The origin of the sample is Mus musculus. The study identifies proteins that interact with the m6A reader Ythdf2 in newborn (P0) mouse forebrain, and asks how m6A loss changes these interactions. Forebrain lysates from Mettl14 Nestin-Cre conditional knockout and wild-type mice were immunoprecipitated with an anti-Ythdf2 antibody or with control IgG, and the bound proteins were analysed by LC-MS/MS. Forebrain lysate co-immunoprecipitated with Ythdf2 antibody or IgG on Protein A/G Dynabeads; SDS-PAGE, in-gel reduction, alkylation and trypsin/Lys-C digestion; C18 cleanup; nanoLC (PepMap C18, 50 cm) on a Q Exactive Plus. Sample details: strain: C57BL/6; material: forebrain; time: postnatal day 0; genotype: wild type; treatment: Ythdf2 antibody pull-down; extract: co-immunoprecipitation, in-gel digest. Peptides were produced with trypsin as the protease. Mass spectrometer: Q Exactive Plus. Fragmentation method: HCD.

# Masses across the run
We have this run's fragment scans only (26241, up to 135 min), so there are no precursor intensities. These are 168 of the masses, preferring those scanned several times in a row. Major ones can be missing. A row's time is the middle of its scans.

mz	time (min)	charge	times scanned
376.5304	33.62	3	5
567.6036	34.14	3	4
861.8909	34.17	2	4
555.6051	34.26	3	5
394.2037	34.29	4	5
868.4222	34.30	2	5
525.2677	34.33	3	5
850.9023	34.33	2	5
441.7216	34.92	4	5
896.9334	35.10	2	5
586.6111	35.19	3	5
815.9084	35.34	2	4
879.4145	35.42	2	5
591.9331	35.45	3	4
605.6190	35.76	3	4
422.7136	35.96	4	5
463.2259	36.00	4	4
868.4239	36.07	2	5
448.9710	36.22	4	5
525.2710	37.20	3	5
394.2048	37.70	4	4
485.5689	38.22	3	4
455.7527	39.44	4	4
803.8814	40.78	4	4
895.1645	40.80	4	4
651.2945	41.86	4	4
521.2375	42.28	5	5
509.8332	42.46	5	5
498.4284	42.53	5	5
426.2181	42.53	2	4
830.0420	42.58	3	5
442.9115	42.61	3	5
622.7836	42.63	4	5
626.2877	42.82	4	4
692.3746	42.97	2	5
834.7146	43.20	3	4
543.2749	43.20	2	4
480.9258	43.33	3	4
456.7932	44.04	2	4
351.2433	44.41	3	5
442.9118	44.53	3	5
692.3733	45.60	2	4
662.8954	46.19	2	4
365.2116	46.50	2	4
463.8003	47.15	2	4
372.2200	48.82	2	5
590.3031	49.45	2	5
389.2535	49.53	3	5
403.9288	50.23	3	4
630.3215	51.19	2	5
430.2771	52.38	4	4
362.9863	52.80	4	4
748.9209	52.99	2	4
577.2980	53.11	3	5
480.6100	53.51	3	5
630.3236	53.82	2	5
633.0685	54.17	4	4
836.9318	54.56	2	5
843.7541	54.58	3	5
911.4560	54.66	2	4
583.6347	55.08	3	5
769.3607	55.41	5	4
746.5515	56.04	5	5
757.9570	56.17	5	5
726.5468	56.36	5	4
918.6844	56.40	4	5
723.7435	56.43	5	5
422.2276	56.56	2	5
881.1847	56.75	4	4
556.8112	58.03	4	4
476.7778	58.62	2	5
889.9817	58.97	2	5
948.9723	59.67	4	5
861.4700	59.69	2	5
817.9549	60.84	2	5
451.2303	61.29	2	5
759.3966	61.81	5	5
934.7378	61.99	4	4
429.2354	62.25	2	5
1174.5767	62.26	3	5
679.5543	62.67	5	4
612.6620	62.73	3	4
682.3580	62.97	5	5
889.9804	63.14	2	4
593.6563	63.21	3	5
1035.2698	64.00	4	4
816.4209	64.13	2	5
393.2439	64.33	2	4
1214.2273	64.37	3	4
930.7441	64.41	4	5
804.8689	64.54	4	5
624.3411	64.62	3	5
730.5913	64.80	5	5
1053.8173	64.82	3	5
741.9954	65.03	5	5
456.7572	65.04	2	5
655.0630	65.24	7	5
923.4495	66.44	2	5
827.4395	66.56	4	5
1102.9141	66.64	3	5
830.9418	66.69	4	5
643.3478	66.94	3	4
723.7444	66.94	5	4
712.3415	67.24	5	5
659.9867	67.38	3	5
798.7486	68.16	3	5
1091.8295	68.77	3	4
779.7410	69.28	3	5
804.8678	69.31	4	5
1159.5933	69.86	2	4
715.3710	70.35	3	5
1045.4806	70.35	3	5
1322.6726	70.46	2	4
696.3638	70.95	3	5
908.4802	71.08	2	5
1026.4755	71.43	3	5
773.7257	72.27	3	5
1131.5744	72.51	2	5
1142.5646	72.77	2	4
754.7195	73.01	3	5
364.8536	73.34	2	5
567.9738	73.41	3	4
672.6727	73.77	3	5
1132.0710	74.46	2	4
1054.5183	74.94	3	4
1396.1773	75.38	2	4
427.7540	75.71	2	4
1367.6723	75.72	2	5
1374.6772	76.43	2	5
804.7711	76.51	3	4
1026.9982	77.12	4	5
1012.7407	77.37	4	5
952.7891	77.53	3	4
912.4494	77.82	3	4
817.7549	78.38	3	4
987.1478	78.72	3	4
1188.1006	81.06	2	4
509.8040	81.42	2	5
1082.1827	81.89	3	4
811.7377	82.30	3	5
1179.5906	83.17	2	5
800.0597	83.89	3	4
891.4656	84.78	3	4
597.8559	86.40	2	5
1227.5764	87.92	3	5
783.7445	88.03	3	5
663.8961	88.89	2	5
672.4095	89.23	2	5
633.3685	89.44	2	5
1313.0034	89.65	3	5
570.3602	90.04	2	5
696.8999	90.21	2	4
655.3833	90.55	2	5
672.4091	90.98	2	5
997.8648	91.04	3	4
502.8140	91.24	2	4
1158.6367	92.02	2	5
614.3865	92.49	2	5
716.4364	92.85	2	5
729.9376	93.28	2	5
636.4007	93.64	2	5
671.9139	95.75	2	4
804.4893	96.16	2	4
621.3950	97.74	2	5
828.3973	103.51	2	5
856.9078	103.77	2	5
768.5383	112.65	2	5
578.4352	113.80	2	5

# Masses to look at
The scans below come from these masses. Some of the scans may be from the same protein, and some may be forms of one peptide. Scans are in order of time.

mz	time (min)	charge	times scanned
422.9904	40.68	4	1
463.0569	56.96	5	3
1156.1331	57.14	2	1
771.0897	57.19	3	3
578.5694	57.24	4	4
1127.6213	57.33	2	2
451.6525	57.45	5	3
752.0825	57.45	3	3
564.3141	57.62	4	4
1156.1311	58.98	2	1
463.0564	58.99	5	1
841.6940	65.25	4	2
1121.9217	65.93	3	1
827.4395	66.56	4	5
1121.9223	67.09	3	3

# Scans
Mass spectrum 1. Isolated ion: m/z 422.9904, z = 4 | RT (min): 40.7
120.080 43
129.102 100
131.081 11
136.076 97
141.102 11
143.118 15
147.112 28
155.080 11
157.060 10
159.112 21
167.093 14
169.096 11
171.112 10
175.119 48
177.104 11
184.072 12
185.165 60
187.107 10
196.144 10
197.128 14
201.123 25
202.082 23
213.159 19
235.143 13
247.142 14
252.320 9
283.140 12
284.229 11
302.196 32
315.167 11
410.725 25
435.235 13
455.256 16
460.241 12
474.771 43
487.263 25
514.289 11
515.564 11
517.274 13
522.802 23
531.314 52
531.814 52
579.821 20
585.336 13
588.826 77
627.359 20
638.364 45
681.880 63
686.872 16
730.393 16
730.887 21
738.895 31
Matches:
* VINSVDIKQTRPYR (0.99)
From: WD repeat-containing protein 1 (Wdr1, O88342)
Matched peaks:
136.08: imm. Y
159.11: internal SV-CO
169.10: internal SV-H2O
175.12: y1
184.07: internal NS-H2O
185.17: a2
187.11: internal SV
202.08: internal NS
213.16: b2
315.17: internal INS
410.73: y6²⁺
435.24: y3
474.77: y7²⁺
522.80: y8-NH3²⁺
531.31: y8²⁺
531.81: y8²⁺ M+1
579.82: y9-H2O²⁺
588.83: y9²⁺
638.36: y10²⁺
681.88: y11²⁺
730.39: y12-NH3²⁺
738.90: y12²⁺

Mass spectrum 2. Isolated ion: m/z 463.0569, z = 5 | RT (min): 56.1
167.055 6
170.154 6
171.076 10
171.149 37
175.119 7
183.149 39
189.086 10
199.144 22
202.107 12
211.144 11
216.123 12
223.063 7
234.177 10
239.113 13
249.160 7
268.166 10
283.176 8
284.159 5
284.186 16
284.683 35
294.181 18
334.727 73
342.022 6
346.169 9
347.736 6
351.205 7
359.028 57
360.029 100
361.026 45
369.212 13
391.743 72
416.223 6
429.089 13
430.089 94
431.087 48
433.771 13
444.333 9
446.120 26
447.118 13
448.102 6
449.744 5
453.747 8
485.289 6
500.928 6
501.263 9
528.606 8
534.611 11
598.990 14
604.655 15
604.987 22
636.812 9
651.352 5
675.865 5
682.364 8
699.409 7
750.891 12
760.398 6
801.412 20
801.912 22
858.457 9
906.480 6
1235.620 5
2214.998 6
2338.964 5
Matches:
* VVSTLPITHQDWLRGKE[+57.0215]FK (0.15)
* VVSTLPITHQD[+57.0215]WLRGKEFK (0.10)
* VVSTLPITHQDWLRGK[+57.0215]EFK (0.05)
Too few site-determining ions to place the modification firmly.
Matched peaks, assuming the first:
171.15: a2
199.14: b2
268.17: b3-H2O
294.18: y2
369.21: b4-H2O
500.93: y11³⁺
501.26: y11³⁺ M+1
534.61: y12³⁺
604.66: y14³⁺
604.99: y14³⁺ M+1
682.36: y10²⁺
750.89: y11²⁺
801.41: y12²⁺
801.91: y12²⁺ M+1
906.48: y14²⁺

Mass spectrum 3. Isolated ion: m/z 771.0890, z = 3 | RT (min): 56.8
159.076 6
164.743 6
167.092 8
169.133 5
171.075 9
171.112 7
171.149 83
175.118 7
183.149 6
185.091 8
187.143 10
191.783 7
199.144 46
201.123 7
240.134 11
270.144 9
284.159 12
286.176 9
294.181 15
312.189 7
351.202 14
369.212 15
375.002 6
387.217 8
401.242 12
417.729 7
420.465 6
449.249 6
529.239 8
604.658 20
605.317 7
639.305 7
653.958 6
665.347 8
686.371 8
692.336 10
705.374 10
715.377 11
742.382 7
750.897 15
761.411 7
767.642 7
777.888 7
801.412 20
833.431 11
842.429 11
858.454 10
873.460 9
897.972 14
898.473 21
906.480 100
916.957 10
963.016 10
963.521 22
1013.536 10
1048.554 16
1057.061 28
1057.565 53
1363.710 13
Matches:
* VVSTLPITHQDWLRGKE[+57.0215]FK (0.15)
* VVSTLPITHQD[+57.0215]WLRGKEFK (0.10)
* VVSTLPITHQDWLRGK[+57.0215]EFK (0.05)
Too few site-determining ions to place the modification firmly.
Matched peaks, assuming the first:
171.15: a2
199.14: b2
286.18: b3
294.18: y2
312.19: internal TLP
369.21: b4-H2O
401.24: internal VSTL
449.25: internal PITH
692.34: internal PITHQD
742.38: y11-NH3²⁺
801.41: y12²⁺
897.97: y14-NH3²⁺
898.47: y14-NH3²⁺ M+1
906.48: y14²⁺
963.02: y15²⁺
963.52: y15²⁺ M+1
1048.55: y17-NH3²⁺
1057.06: y17²⁺
1057.57: y17²⁺ M+1
1363.71: y10

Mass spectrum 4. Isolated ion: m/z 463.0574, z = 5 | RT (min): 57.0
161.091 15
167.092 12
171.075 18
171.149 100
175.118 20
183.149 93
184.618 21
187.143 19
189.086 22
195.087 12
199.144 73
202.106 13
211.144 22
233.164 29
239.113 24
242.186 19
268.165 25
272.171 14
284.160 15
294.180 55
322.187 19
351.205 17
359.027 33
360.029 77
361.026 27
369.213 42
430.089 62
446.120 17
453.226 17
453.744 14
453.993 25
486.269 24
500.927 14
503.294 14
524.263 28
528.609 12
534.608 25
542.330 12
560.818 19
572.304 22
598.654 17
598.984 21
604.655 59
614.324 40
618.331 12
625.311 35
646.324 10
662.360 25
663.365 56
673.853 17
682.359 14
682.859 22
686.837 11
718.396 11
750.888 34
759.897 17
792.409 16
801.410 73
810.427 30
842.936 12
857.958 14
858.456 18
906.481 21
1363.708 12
Matches:
* VVSTLPITHQDWLRGKE[+57.0215]FK (0.50)
* VVSTLPITHQDWLRGK[+57.0215]EFK (0.20)
Too few site-determining ions to place the modification firmly.
Matched peaks, assuming the first:
171.15: a2
199.14: b2
268.17: b3-H2O
294.18: y2
369.21: b4-H2O
500.93: y11³⁺
534.61: y12³⁺
560.82: y8²⁺
572.30: y13³⁺
604.66: y14³⁺
618.33: y9²⁺
682.36: y10²⁺
682.86: y10²⁺ M+1
750.89: y11²⁺
792.41: y12-H2O²⁺
801.41: y12²⁺
857.96: y13²⁺
858.46: y13²⁺ M+1
906.48: y14²⁺
1363.71: y10

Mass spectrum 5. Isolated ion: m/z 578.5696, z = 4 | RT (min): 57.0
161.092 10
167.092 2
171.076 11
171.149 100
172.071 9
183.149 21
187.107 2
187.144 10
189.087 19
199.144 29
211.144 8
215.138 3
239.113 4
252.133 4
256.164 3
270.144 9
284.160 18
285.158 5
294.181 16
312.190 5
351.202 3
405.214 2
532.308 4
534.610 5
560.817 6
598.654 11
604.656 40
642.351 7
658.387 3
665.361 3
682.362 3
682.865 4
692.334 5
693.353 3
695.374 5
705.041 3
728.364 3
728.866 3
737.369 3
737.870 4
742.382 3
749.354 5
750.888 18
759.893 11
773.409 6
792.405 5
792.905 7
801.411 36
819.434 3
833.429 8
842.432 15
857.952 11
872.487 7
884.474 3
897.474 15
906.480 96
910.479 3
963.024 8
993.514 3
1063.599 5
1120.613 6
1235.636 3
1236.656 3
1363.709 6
Matches:
* VVSTLPITHQDWLRGK[+57.0215]EFK (0.50)
* VVSTLPITHQDWLRGKE[+57.0215]FK (0.15)
* VVSTLPITHQD[+57.0215]WLRGKEFK (0.05)
Too few site-determining ions to place the modification firmly.
Matched peaks, assuming the first:
161.09: internal ST-CO
171.08: internal ST-H2O
171.15: a2
183.15: internal LP-CO
187.11: internal VS
187.14: internal TL-CO
189.09: internal ST
199.14: b2
211.14: internal LP
215.14: internal TL
239.11: internal TH
294.18: y2
312.19: y7³⁺
405.21: y3-H2O
534.61: y12³⁺
560.82: y8²⁺
604.66: y14³⁺
642.35: y15³⁺
665.36: y5
682.36: y10²⁺
682.87: y10²⁺ M+1
692.33: internal PITHQD
705.04: y17³⁺
742.38: y11-NH3²⁺
750.89: y11²⁺
792.41: y12-H2O²⁺
792.91: y12-NH3²⁺
801.41: y12²⁺
857.95: y13²⁺
897.47: y14-H2O²⁺
906.48: y14²⁺
963.02: y15²⁺
1363.71: y10

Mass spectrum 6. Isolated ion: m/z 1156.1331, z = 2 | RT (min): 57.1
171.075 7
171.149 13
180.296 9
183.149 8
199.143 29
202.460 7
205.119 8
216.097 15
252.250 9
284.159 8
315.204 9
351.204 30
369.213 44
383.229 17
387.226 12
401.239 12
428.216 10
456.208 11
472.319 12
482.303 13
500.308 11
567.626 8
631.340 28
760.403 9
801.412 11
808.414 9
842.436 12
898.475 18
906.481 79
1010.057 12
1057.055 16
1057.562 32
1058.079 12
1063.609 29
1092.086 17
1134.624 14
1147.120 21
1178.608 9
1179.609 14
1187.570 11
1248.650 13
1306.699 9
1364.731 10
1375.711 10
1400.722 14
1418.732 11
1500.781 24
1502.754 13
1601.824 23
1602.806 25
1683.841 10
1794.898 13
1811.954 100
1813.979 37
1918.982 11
Matches:
* VVSTLPITH[+57.0215]QDWLRGKEFK (0.35)
Matched peaks:
171.15: a2
199.14: b2
369.21: b4-H2O
387.23: b4
401.24: internal VSTL
482.30: b5-H2O
500.31: b5
801.41: y12²⁺
906.48: y14²⁺
1057.06: y17²⁺
1057.56: y17²⁺ M+1
1063.61: y8
1147.12: parent-H2O²⁺
1178.61: y9
1248.65: b11
1306.70: y10
1500.78: y11
1601.82: y12
1794.90: y14-NH3
1811.95: y14

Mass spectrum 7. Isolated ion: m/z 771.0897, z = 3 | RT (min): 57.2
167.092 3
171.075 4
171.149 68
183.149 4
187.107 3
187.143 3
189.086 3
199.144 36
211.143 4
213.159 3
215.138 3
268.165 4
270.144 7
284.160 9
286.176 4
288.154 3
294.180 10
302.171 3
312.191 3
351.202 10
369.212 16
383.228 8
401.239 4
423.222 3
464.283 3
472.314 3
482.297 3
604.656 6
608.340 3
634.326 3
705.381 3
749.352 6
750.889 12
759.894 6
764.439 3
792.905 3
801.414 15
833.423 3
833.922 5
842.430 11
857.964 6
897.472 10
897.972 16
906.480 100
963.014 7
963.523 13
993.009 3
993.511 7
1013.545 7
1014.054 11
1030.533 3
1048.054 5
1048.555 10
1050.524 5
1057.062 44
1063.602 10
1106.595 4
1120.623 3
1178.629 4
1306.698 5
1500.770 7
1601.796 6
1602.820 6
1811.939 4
Matches:
* VVSTLPITH[+57.0215]QDWLRGKEFK (0.90)
Matched peaks:
171.08: internal ST-H2O
171.15: a2
183.15: internal LP-CO
187.11: internal VS
187.14: internal TL-CO
189.09: internal ST
199.14: b2
211.14: internal LP
215.14: internal TL
268.17: b3-H2O
270.14: internal VST-H2O
284.16: internal STL-H2O
286.18: b3
288.15: internal VST
294.18: y2
302.17: internal STL
312.19: internal TLP
369.21: b4-H2O
401.24: internal VSTL
423.22: y3
482.30: b5-H2O
608.34: y5
634.33: internal PITH[+57.0215]Q
749.35: internal PITH[+57.0215]QD
750.89: y11²⁺
764.44: y6
792.91: y12-NH3²⁺
801.41: y12²⁺
897.47: y14-H2O²⁺
897.97: y14-NH3²⁺
906.48: y14²⁺
963.01: y15²⁺
963.52: y15²⁺ M+1
1013.55: y16²⁺
1014.05: y16²⁺ M+1
1048.05: y17-H2O²⁺
1048.56: y17-NH3²⁺
1057.06: y17²⁺
1063.60: y8
1106.60: y18²⁺
1178.63: y9
1306.70: y10
1500.77: y11
1811.94: y14

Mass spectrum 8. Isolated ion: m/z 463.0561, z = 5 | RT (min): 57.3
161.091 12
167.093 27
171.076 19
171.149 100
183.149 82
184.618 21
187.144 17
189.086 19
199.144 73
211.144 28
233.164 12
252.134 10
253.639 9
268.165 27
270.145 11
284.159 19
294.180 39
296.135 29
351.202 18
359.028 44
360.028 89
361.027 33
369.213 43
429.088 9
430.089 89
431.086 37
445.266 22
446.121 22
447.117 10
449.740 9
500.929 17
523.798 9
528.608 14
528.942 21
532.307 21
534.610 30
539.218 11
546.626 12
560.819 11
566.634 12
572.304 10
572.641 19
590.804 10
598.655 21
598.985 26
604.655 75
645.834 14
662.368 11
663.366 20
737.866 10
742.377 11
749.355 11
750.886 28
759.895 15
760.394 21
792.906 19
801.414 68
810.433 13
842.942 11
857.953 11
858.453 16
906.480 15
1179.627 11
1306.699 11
Matches:
* VVSTLPITH[+57.0215]QDWLRGKEFK (0.30)
* VVSTLPITHQD[+57.0215]WLRGKEFK (0.05)
Too few site-determining ions to place the modification firmly.
Matched peaks, assuming the first:
171.15: a2
199.14: b2
268.17: b3-H2O
294.18: y2
369.21: b4-H2O
500.93: y11³⁺
532.31: y8²⁺
534.61: y12³⁺
539.22: internal TH[+57.0215]QD
572.30: y13³⁺
572.64: y13³⁺ M+1
604.66: y14³⁺
742.38: y11-NH3²⁺
749.36: internal PITH[+57.0215]QD
750.89: y11²⁺
792.91: y12-NH3²⁺
801.41: y12²⁺
857.95: y13²⁺
858.45: y13²⁺ M+1
906.48: y14²⁺
1306.70: y10

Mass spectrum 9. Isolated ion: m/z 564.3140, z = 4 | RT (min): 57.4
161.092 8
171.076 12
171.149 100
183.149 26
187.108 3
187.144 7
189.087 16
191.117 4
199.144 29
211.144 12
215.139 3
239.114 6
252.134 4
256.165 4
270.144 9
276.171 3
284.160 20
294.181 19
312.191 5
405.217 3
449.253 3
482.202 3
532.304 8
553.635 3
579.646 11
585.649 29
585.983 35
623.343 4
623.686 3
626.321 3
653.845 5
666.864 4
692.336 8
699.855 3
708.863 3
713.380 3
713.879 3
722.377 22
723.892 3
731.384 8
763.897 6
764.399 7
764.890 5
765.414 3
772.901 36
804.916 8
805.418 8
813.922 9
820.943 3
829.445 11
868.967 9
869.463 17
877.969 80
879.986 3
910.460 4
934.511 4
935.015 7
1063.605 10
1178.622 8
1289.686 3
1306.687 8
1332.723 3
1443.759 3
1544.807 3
Relative to scan 7, this peptide measures about 57.02 Da lighter. Recurring here: scan 7's b2, y2, y8, y9 and y10. Moved by the same mass, divided by the ion's charge: that scan's y11 to 1443.76, y11²⁺ to 722.38, y12²⁺ to 772.90, y14²⁺ to 877.97, y15²⁺ to 934.51.
Matches:
* VVSTLPITHQDWLRGKEFK (0.99)
Matched peaks:
161.09: internal ST-CO
171.08: internal ST-H2O
171.15: a2
183.15: internal LP-CO
187.11: internal VS
187.14: internal TL-CO
189.09: internal ST
199.14: b2
211.14: internal LP
215.14: internal TL
239.11: internal TH
276.17: y2-H2O
294.18: y2
312.19: internal TLP
405.22: y3-H2O
449.25: internal PITH
482.20: internal THQD
532.30: y8²⁺
585.65: y14³⁺
585.98: y14³⁺ M+1
623.34: y15³⁺
653.85: y10²⁺
692.34: internal PITHQD
722.38: y11²⁺
763.90: y12-H2O²⁺
764.40: y12-H2O²⁺ M+1
772.90: y12²⁺
829.45: y13²⁺
868.97: y14-H2O²⁺
869.46: y14-NH3²⁺
877.97: y14²⁺
934.51: y15²⁺
935.02: y15²⁺ M+1
1063.61: y8
1178.62: y9
1306.69: y10
1443.76: y11
1544.81: y12

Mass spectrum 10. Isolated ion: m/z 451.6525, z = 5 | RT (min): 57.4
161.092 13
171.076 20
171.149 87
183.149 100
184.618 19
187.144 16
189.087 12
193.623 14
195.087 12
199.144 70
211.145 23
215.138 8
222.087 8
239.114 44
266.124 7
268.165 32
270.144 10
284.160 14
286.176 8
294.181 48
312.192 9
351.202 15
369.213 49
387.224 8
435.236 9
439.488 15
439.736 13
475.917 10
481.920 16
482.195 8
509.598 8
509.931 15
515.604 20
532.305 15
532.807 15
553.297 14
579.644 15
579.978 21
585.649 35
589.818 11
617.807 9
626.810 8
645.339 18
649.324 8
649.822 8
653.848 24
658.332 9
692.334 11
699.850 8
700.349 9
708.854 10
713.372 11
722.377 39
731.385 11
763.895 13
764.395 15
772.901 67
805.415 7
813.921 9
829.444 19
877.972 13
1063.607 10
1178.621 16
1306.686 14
The same neutral mass as scan 9, in a different charge state and at about the same time. Recurring here: scan 9's y9, y10, y10²⁺, y11²⁺, y12²⁺, y13²⁺, y14²⁺ and y14³⁺.
Matches:
* VVSTLPITHQDWLRGKEFK (0.99)
Matched peaks:
161.09: internal ST-CO
171.08: internal ST-H2O
171.15: a2
183.15: internal LP-CO
187.14: internal TL-CO
189.09: internal ST
199.14: b2
211.15: internal LP
215.14: internal TL
239.11: internal TH
266.12: internal HQ
268.17: b3-H2O
286.18: b3
294.18: y2
312.19: internal TLP
369.21: b4-H2O
387.22: b4
481.92: y11³⁺
482.20: internal THQD
515.60: y12³⁺
532.31: y8²⁺
532.81: y8²⁺ M+1
553.30: y13³⁺
585.65: y14³⁺
589.82: y9²⁺
645.34: y10-NH3²⁺
653.85: y10²⁺
692.33: internal PITHQD
713.37: y11-H2O²⁺
722.38: y11²⁺
763.90: y12-H2O²⁺
764.40: y12-NH3²⁺
772.90: y12²⁺
829.44: y13²⁺
877.97: y14²⁺
1063.61: y8
1178.62: y9
1306.69: y10

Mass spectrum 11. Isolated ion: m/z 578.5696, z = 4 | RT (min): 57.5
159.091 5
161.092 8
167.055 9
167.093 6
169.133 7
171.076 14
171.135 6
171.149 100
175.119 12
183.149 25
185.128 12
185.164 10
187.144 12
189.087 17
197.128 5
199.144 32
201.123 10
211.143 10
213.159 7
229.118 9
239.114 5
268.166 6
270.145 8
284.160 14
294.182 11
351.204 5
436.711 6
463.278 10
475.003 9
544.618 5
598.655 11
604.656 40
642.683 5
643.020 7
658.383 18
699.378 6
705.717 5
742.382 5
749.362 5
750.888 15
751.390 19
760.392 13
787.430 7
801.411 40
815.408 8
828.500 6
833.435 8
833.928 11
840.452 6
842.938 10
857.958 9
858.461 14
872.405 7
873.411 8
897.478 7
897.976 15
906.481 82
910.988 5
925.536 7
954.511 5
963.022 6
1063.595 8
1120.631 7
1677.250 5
Matches:
* VVSTLPITH[+57.0215]QDWLRGKEFK (0.15)
* VVSTLPITHQDWLRGKE[+57.0215]FK (0.10)
* VVSTLPITHQD[+57.0215]WLRGKEFK (0.05)
Too few site-determining ions to place the modification firmly.
Matched peaks, assuming the first:
159.09: imm. W
161.09: internal ST-CO
171.08: internal ST-H2O
171.15: a2
183.15: internal LP-CO
189.09: internal ST
199.14: b2
211.14: internal LP
268.17: b3-H2O
294.18: y2
604.66: y14³⁺
750.89: y11²⁺
751.39: y11²⁺ M+1
801.41: y12²⁺
857.96: y13²⁺
858.46: y13²⁺ M+1
897.48: y14-H2O²⁺
906.48: y14²⁺
954.51: y15-NH3²⁺
963.02: y15²⁺
1063.60: y8

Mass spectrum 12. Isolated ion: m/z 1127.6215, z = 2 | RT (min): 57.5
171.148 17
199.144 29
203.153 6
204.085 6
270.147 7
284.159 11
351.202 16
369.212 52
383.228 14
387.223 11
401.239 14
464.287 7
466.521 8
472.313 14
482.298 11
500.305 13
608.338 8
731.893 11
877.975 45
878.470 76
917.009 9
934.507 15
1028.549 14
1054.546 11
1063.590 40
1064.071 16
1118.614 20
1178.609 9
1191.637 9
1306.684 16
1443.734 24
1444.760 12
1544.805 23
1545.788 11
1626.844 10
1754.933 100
Same neutral mass as scan 9, in a different charge state and at about the same time. Shared peaks include scan 9's b2, y8, y9, y10, y11, y12, y14²⁺ and y15²⁺.
Matches:
* VVSTLPITHQDWLRGKEFK (0.99)
Matched peaks:
171.15: a2
199.14: b2
369.21: b4-H2O
387.22: b4
401.24: internal VSTL
472.31: a5
482.30: b5-H2O
500.31: b5
608.34: y5
877.98: y14²⁺
878.47: y14²⁺ M+1
934.51: y15²⁺
1028.55: y17²⁺
1063.59: y8
1118.61: parent-H2O²⁺
1178.61: y9
1191.64: b11
1306.68: y10
1443.73: y11
1544.81: y12
1754.93: y14

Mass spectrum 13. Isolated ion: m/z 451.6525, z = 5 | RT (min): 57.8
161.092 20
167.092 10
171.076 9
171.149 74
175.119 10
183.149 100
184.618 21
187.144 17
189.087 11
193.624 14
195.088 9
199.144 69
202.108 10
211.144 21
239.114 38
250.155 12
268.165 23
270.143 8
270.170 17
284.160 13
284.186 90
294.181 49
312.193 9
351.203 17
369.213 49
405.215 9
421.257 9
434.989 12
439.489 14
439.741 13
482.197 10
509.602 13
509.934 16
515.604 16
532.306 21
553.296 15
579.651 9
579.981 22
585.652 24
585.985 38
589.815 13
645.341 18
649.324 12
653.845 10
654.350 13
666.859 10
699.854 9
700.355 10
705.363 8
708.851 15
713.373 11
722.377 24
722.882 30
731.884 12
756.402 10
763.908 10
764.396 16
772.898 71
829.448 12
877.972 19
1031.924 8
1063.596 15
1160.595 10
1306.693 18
The same precursor as scan 10 and at about the same time. Shared peaks include that scan's y10²⁺, y11²⁺, y12²⁺, y12³⁺, y13²⁺, y13³⁺, y14²⁺ and y14³⁺.
Matches:
* VVSTLPITHQDWLRGKEFK (0.99)
Matched peaks:
161.09: internal ST-CO
171.08: internal ST-H2O
171.15: a2
183.15: internal LP-CO
189.09: internal ST
199.14: b2
211.14: internal LP
239.11: internal TH
268.17: b3-H2O
294.18: y2
312.19: internal TLP
369.21: b4-H2O
405.22: y3-H2O
482.20: internal THQD
515.60: y12³⁺
532.31: y8²⁺
553.30: y13³⁺
585.65: y14³⁺
585.99: y14³⁺ M+1
589.82: y9²⁺
645.34: y10-NH3²⁺
653.85: y10²⁺
654.35: b17³⁺
713.37: y11-H2O²⁺
722.38: y11²⁺
722.88: y11²⁺ M+1
763.91: y12-H2O²⁺
764.40: y12-NH3²⁺
772.90: y12²⁺
829.45: y13²⁺
877.97: y14²⁺
1063.60: y8
1306.69: y10

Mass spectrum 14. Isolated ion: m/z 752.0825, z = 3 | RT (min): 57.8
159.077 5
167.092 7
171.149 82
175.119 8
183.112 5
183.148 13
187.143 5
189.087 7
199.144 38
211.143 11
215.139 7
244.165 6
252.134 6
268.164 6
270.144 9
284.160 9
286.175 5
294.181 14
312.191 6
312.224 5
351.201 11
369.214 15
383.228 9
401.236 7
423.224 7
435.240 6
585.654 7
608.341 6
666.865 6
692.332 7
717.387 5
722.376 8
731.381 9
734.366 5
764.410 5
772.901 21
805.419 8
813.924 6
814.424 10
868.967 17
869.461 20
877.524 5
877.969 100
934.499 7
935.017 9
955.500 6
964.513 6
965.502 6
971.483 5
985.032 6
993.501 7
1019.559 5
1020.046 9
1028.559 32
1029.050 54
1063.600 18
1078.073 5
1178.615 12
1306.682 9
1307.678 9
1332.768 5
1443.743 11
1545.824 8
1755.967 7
The same neutral mass as scan 10, at another charge and at about the same time. The peaks in common include that scan's b3, y2, y8, y9, y10, y11²⁺, y12²⁺ and y14²⁺.
Matches:
* VVSTLPITHQDWLRGKEFK (0.99)
Matched peaks:
171.15: a2
183.15: internal LP-CO
187.14: internal TL-CO
189.09: internal ST
199.14: b2
211.14: internal LP
215.14: internal TL
268.16: b3-H2O
286.18: b3
294.18: y2
312.19: internal TLP
369.21: b4-H2O
401.24: internal VSTL
423.22: y3
608.34: y5
692.33: internal PITHQD
722.38: y11²⁺
772.90: y12²⁺
868.97: y14-H2O²⁺
869.46: y14-NH3²⁺
877.52: y7
877.97: y14²⁺
934.50: y15²⁺
985.03: y16²⁺
1020.05: y17-NH3²⁺
1028.56: y17²⁺
1063.60: y8
1078.07: y18²⁺
1178.62: y9
1306.68: y10
1307.68: y10 M+1
1443.74: y11

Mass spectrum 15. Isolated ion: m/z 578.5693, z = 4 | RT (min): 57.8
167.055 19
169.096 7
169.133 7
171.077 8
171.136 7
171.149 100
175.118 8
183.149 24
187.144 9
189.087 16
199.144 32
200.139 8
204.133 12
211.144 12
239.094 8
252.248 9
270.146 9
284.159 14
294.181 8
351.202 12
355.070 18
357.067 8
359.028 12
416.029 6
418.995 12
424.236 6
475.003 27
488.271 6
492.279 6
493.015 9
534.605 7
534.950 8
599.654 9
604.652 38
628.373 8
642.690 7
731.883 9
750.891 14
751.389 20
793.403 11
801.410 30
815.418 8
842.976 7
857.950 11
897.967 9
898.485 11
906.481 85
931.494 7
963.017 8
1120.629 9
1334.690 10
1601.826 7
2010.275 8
Matches:
* VVSTLPITHQDWLRGKEFK[+57.0215] (0.15)
* VVSTLPITHQDWLRGKE[+57.0215]FK (0.15)
* VVSTLPITHQDWLRGK[+57.0215]EFK (0.05)
Too few site-determining ions to place the modification firmly.
Matched peaks, assuming the first:
171.08: internal ST-H2O
171.15: a2
183.15: internal LP-CO
189.09: internal ST
199.14: b2
204.13: y1
211.14: internal LP
351.20: y2
534.61: y12³⁺
604.65: y14³⁺
750.89: y11²⁺
751.39: y11²⁺ M+1
801.41: y12²⁺
857.95: y13²⁺
897.97: y14-NH3²⁺
906.48: y14²⁺
963.02: y15²⁺
1120.63: y8
1601.83: y12

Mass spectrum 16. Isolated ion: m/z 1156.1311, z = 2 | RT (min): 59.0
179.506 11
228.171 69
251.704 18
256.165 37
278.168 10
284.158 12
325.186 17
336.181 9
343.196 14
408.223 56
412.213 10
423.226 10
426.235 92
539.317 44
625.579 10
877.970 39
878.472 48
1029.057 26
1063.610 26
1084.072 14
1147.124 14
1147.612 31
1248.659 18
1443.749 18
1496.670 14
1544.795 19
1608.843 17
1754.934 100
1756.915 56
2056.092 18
Matches:
* [+57.0215]-VVSTLPITHQDWLRGKEFK (0.40)
Matched peaks:
228.17: a2
256.17: b2
325.19: b3-H2O
343.20: b3
423.23: y3
426.24: b4-H2O
539.32: b5-H2O
877.97: y14²⁺
878.47: y14²⁺ M+1
1063.61: y8
1147.12: parent-H2O²⁺
1147.61: parent-NH3²⁺
1248.66: b11
1443.75: y11
1544.80: y12
1754.93: y14
2056.09: y17

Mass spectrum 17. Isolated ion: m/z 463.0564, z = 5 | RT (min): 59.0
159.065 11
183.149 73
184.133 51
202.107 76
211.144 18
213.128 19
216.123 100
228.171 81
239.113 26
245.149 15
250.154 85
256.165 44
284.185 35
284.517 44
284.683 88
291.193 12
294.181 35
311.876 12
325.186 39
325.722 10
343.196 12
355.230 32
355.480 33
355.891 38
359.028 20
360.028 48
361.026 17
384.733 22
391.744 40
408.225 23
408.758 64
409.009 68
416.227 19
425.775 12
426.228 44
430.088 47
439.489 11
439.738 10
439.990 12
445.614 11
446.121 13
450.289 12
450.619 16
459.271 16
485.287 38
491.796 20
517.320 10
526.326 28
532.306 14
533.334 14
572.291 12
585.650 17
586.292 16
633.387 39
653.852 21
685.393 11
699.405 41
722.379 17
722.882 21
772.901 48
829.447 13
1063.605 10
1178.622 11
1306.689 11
Same neutral mass as scan 7, in a different charge state, but 2 min later. A modification may sit on another residue here, which would move the fragments between the two sites. Recurring here: scan 7's y2, y8, y9 and y10.
Matches:
* [+57.0215]-VVSTLPITHQDWLRGKEFK (0.60)
Matched peaks:
228.17: a2
256.17: b2
294.18: y2
325.19: b3-H2O
343.20: b3
532.31: y8²⁺
585.65: y14³⁺
653.85: y10²⁺
722.38: y11²⁺
722.88: y11²⁺ M+1
772.90: y12²⁺
829.45: y13²⁺
1063.61: y8
1178.62: y9
1306.69: y10

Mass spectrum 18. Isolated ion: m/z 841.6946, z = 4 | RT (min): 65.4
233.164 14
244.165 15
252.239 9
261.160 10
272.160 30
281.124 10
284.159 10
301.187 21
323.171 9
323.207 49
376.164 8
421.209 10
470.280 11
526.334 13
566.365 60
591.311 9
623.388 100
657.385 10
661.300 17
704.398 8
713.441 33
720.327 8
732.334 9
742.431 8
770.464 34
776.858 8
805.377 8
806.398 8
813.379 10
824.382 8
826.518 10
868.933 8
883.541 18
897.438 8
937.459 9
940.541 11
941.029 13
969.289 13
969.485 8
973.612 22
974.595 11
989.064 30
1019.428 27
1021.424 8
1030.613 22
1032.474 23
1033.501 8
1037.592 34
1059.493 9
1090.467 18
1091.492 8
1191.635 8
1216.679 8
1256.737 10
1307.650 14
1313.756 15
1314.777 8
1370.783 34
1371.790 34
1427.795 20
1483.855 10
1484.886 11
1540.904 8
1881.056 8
Matches:
* TVAPSTC[+57.0215]SKPTC[+57.0215]PPPELLGGPSVFIFPPK[+57.0215]PK (0.55)
* TVAPSTC[+57.0215]SKPTC[+57.0215]PPPELLGGPSVFIFPPKPK[+57.0215] (0.15)
Too few site-determining ions to place the modification firmly.
Matched peaks, assuming the first:
244.17: y2
272.16: b3
284.16: internal PSV
376.16: internal C[+57.0215]SK
421.21: internal PPPE
526.33: y4
623.39: y5
657.39: y11²⁺
661.30: internal PSTC[+57.0215]SK
770.46: y6
883.54: y7
940.54: y17²⁺
989.06: y18²⁺
1030.61: y8
1037.59: y19²⁺
1313.76: y11
1370.78: y12
1371.79: y12 M+1
1427.80: y13
1540.90: y14

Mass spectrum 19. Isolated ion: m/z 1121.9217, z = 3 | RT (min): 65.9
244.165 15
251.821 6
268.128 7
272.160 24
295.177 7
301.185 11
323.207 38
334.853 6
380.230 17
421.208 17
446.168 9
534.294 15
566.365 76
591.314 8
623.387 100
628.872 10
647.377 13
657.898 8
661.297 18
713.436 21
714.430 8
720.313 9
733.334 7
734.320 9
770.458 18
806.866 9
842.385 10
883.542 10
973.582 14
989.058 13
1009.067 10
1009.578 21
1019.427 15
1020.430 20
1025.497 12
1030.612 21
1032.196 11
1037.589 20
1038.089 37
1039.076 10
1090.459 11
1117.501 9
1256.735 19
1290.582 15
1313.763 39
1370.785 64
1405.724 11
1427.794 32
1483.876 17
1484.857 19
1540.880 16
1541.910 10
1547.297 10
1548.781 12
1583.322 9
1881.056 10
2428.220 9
Matches:
* TVAPSTC[+57.0215]SKPTC[+57.0215]PPPE[+57.0215]LLGGPSVFIFPPKPK (0.30)
* TVAPSTC[+57.0215]SKPTC[+57.0215]PPPELLGGPSVFIFPPK[+57.0215]PK (0.05)
Too few site-determining ions to place the modification firmly.
Matched peaks, assuming the first:
244.17: y2
272.16: b3
323.21: internal PPK
446.17: internal PSTC[+57.0215]
566.37: y5
591.31: internal PPPE[+57.0215]L
628.87: y11²⁺
661.30: internal PSTC[+57.0215]SK
713.44: y6
734.32: b14-NH3²⁺
973.58: y8
989.06: y18²⁺
1037.59: y19²⁺
1038.09: y19²⁺ M+1
1256.74: y11
1290.58: b12
1313.76: y12
1370.79: y13
1483.88: y14

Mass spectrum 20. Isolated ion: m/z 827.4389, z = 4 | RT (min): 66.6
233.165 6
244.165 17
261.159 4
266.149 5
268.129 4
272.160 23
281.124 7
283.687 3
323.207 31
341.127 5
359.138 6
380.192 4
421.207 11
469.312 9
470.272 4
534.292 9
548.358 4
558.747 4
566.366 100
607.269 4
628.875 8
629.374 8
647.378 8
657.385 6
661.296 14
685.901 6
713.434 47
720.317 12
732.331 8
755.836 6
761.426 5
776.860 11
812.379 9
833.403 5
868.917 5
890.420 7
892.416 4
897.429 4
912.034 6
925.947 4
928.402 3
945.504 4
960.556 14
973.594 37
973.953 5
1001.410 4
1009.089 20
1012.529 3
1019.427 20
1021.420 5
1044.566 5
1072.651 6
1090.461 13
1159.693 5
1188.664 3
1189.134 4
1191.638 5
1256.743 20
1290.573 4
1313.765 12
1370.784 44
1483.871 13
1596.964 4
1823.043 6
Matches:
* TVAPSTC[+57.0215]SKPTC[+57.0215]PPPELLGGPSVFIFPPKPK (0.99)
Matched peaks:
233.17: internal FI-CO
244.17: y2
261.16: internal FI
272.16: b3
283.69: y5²⁺
323.21: internal PPK
341.13: internal PTC[+57.0215]-H2O
359.14: internal PTC[+57.0215]
421.21: internal PPPE
469.31: y4
534.29: internal PPPEL
566.37: y5
628.88: y11²⁺
629.37: y11²⁺ M+1
647.38: internal PPPELL
657.39: y12²⁺
661.30: internal PSTC[+57.0215]SK
685.90: y13²⁺
713.43: y6
912.03: y17²⁺
960.56: y18²⁺
973.59: y8
1009.09: y19²⁺
1012.53: y28³⁺
1072.65: y9
1159.69: y10
1256.74: y11
1290.57: b12
1313.77: y12
1370.78: y13
1483.87: y14
1596.96: y15
1823.04: y17

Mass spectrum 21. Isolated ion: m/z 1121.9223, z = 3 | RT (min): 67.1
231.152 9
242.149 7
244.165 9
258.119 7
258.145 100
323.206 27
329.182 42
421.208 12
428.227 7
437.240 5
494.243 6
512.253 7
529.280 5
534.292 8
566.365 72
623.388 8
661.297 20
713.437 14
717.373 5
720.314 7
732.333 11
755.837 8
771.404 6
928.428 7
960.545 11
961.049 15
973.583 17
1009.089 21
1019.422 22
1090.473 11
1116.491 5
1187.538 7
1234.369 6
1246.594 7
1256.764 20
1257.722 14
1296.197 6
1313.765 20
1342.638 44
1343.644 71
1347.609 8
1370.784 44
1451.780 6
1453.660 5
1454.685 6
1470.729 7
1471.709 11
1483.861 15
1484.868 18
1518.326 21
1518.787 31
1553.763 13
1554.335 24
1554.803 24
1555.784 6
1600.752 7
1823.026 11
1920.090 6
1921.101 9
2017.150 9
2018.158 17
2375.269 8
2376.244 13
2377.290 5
Matches:
* [+57.0215]-TVAPSTC[+57.0215]SKPTC[+57.0215]PPPELLGGPSVFIFPPKPK (0.35)
Matched peaks:
244.17: y2
258.15: b2
323.21: internal PPK
329.18: b3
421.21: internal PPPE
437.24: internal PPEL
534.29: internal PPPEL
566.37: y5
661.30: internal PSTC[+57.0215]SK
713.44: y6
960.55: y18²⁺
961.05: y18²⁺ M+1
973.58: y8
1009.09: y19²⁺
1256.76: y11
1313.77: y12
1347.61: b12
1370.78: y13
1483.86: y14
1484.87: y14 M+1
1823.03: y17
1920.09: y18
1921.10: y18 M+1
2017.15: y19
2018.16: y19 M+1
2375.27: y22

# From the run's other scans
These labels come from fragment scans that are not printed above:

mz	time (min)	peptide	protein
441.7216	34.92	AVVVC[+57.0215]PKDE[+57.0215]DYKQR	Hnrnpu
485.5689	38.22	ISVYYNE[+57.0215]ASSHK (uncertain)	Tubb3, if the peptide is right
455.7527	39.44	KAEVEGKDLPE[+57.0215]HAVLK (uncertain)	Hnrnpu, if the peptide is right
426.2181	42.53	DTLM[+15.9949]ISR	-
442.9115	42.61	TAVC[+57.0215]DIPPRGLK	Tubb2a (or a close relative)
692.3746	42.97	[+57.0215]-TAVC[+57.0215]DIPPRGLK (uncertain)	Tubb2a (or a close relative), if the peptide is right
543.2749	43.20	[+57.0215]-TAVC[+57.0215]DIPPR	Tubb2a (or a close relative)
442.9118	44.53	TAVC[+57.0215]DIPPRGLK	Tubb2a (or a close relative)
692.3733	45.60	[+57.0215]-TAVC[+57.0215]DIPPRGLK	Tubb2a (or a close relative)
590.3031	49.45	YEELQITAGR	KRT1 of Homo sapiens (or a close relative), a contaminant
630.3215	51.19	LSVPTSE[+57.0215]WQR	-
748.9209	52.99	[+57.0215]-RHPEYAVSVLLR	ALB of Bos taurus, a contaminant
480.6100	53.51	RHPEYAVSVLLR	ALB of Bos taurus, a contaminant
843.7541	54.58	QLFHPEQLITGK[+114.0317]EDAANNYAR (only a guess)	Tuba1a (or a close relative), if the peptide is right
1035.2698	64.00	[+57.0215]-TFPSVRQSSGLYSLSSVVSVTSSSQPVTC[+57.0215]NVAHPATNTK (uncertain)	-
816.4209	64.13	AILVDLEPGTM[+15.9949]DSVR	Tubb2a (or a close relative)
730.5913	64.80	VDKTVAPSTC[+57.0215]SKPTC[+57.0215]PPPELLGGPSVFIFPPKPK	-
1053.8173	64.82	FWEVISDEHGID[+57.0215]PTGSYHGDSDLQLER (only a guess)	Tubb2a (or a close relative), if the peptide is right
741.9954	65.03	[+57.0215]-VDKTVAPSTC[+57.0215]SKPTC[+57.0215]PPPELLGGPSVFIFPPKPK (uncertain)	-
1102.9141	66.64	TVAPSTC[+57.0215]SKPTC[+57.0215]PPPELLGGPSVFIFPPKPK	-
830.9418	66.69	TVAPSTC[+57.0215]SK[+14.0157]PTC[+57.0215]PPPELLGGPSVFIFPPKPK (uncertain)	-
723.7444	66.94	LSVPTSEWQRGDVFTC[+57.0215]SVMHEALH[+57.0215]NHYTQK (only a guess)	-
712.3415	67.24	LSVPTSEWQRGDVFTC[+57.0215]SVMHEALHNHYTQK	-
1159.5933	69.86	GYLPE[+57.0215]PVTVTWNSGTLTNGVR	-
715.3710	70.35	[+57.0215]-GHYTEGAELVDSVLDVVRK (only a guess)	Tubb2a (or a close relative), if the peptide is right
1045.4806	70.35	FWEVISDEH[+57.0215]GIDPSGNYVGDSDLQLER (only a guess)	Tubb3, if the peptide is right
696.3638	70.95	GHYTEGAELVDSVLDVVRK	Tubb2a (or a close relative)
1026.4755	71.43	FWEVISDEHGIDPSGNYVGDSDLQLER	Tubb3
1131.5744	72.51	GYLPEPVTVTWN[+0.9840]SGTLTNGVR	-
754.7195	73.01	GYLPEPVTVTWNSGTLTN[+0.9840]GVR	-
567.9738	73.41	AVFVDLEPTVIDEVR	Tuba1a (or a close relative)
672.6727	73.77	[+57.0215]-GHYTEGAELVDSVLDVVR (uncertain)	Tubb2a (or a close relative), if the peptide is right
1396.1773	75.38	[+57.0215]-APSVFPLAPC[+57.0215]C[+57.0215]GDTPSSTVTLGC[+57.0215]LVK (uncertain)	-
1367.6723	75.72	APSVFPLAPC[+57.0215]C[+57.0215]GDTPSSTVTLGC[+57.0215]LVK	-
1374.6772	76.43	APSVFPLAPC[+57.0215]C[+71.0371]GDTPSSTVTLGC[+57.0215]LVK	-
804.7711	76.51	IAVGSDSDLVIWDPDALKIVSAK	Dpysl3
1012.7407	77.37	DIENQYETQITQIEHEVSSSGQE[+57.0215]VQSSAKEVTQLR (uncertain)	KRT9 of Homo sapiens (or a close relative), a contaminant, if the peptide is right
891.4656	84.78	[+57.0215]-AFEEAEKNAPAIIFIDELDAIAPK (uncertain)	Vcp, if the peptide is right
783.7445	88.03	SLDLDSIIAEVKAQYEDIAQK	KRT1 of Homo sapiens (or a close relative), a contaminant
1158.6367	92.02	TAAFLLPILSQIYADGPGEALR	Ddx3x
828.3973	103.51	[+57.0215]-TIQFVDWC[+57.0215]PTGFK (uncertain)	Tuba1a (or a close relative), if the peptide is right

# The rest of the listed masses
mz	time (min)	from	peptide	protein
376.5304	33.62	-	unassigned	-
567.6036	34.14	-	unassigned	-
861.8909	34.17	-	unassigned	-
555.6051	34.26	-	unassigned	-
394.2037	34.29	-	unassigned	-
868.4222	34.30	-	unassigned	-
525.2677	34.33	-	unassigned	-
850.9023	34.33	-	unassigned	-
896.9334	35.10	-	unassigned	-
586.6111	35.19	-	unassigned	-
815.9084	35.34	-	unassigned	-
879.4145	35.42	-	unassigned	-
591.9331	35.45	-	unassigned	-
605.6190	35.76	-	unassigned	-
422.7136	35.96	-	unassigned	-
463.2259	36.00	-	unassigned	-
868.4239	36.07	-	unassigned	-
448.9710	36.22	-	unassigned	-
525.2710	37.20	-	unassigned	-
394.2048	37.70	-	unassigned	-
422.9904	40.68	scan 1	VINSVDIKQTRPYR	Wdr1
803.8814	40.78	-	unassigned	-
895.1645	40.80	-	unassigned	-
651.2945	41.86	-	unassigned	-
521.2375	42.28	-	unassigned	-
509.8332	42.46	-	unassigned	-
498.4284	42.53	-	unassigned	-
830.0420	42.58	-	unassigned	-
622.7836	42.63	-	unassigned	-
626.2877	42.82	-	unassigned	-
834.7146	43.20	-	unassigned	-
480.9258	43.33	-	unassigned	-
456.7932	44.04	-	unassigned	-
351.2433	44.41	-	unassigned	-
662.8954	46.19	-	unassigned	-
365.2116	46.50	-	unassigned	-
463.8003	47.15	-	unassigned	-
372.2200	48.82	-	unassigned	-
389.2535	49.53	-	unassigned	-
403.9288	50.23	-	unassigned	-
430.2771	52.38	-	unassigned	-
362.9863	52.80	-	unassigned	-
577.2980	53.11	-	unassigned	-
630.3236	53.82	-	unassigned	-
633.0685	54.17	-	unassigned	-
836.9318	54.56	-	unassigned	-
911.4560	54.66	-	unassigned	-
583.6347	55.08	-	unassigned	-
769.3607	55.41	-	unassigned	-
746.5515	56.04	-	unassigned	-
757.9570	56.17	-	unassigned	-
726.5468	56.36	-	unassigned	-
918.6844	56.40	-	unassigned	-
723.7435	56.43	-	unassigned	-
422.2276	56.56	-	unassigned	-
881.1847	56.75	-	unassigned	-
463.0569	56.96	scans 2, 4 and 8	VVSTLPITHQDWLRGKE[+57.0215]FK (uncertain)	-
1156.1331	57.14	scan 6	VVSTLPITH[+57.0215]QDWLRGKEFK (only a guess)	-
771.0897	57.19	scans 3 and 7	VVSTLPITH[+57.0215]QDWLRGKEFK	-
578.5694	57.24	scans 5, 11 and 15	VVSTLPITHQDWLRGK[+57.0215]EFK (only a guess)	-
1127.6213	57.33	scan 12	VVSTLPITHQDWLRGKEFK	-
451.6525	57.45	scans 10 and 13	VVSTLPITHQDWLRGKEFK	-
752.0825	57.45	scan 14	VVSTLPITHQDWLRGKEFK	-
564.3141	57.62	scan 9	VVSTLPITHQDWLRGKEFK	-
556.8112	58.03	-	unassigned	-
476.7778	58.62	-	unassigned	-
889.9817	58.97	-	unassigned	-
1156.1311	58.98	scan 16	[+57.0215]-VVSTLPITHQDWLRGKEFK (only a guess)	-
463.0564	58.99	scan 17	[+57.0215]-VVSTLPITHQDWLRGKEFK (uncertain)	-
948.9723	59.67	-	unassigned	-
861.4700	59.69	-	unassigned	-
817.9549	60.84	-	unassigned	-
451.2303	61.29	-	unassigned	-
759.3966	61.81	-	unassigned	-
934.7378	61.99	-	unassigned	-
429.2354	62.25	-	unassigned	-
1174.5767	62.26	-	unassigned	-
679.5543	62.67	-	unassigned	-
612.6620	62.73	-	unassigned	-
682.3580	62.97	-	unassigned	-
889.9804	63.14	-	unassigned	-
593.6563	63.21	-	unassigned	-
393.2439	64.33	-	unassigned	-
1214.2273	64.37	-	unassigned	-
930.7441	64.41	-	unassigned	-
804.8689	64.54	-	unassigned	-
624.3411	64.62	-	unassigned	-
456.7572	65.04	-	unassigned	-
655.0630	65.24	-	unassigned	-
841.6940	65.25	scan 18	TVAPSTC[+57.0215]SKPTC[+57.0215]PPPELLGGPSVFIFPPK[+57.0215]PK (uncertain)	-
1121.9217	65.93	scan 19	TVAPSTC[+57.0215]SKPTC[+57.0215]PPPE[+57.0215]LLGGPSVFIFPPKPK (only a guess)	-
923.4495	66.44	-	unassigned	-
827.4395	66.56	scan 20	TVAPSTC[+57.0215]SKPTC[+57.0215]PPPELLGGPSVFIFPPKPK	-
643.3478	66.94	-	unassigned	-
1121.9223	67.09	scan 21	[+57.0215]-TVAPSTC[+57.0215]SKPTC[+57.0215]PPPELLGGPSVFIFPPKPK (only a guess)	-
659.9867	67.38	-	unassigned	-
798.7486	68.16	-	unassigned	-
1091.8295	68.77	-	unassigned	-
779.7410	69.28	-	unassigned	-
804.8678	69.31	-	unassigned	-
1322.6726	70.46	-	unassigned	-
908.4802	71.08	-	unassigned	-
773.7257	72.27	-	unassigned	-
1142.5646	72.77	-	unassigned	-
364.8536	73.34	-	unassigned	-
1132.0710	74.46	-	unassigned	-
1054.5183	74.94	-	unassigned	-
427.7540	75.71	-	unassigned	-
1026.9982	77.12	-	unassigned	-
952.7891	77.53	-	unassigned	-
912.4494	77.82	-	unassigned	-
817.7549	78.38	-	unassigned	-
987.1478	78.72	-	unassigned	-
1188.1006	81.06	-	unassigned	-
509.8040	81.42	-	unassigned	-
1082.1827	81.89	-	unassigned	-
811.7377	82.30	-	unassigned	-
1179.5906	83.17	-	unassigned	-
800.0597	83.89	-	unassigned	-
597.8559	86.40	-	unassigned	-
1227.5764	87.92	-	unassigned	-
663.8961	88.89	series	likely an ethoxylated polymer, in a series 44.026 Da apart in neutral mass	-
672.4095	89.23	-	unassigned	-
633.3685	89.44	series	likely an ethoxylated polymer, in a series 44.026 Da apart in neutral mass	-
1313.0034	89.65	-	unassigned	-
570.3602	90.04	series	likely an ethoxylated polymer, in a series 44.026 Da apart in neutral mass	-
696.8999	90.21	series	likely an ethoxylated polymer, in a series 44.026 Da apart in neutral mass	-
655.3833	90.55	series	likely an ethoxylated polymer, in a series 44.026 Da apart in neutral mass	-
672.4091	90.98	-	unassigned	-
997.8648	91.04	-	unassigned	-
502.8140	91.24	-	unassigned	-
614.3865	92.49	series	likely an ethoxylated polymer, in a series 44.026 Da apart in neutral mass	-
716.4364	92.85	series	likely an ethoxylated polymer, in a series 44.026 Da apart in neutral mass	-
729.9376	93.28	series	likely an ethoxylated polymer, in a series 44.026 Da apart in neutral mass	-
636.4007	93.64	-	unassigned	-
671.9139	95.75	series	likely an ethoxylated polymer, in a series 44.026 Da apart in neutral mass	-
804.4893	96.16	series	likely an ethoxylated polymer, in a series 44.026 Da apart in neutral mass	-
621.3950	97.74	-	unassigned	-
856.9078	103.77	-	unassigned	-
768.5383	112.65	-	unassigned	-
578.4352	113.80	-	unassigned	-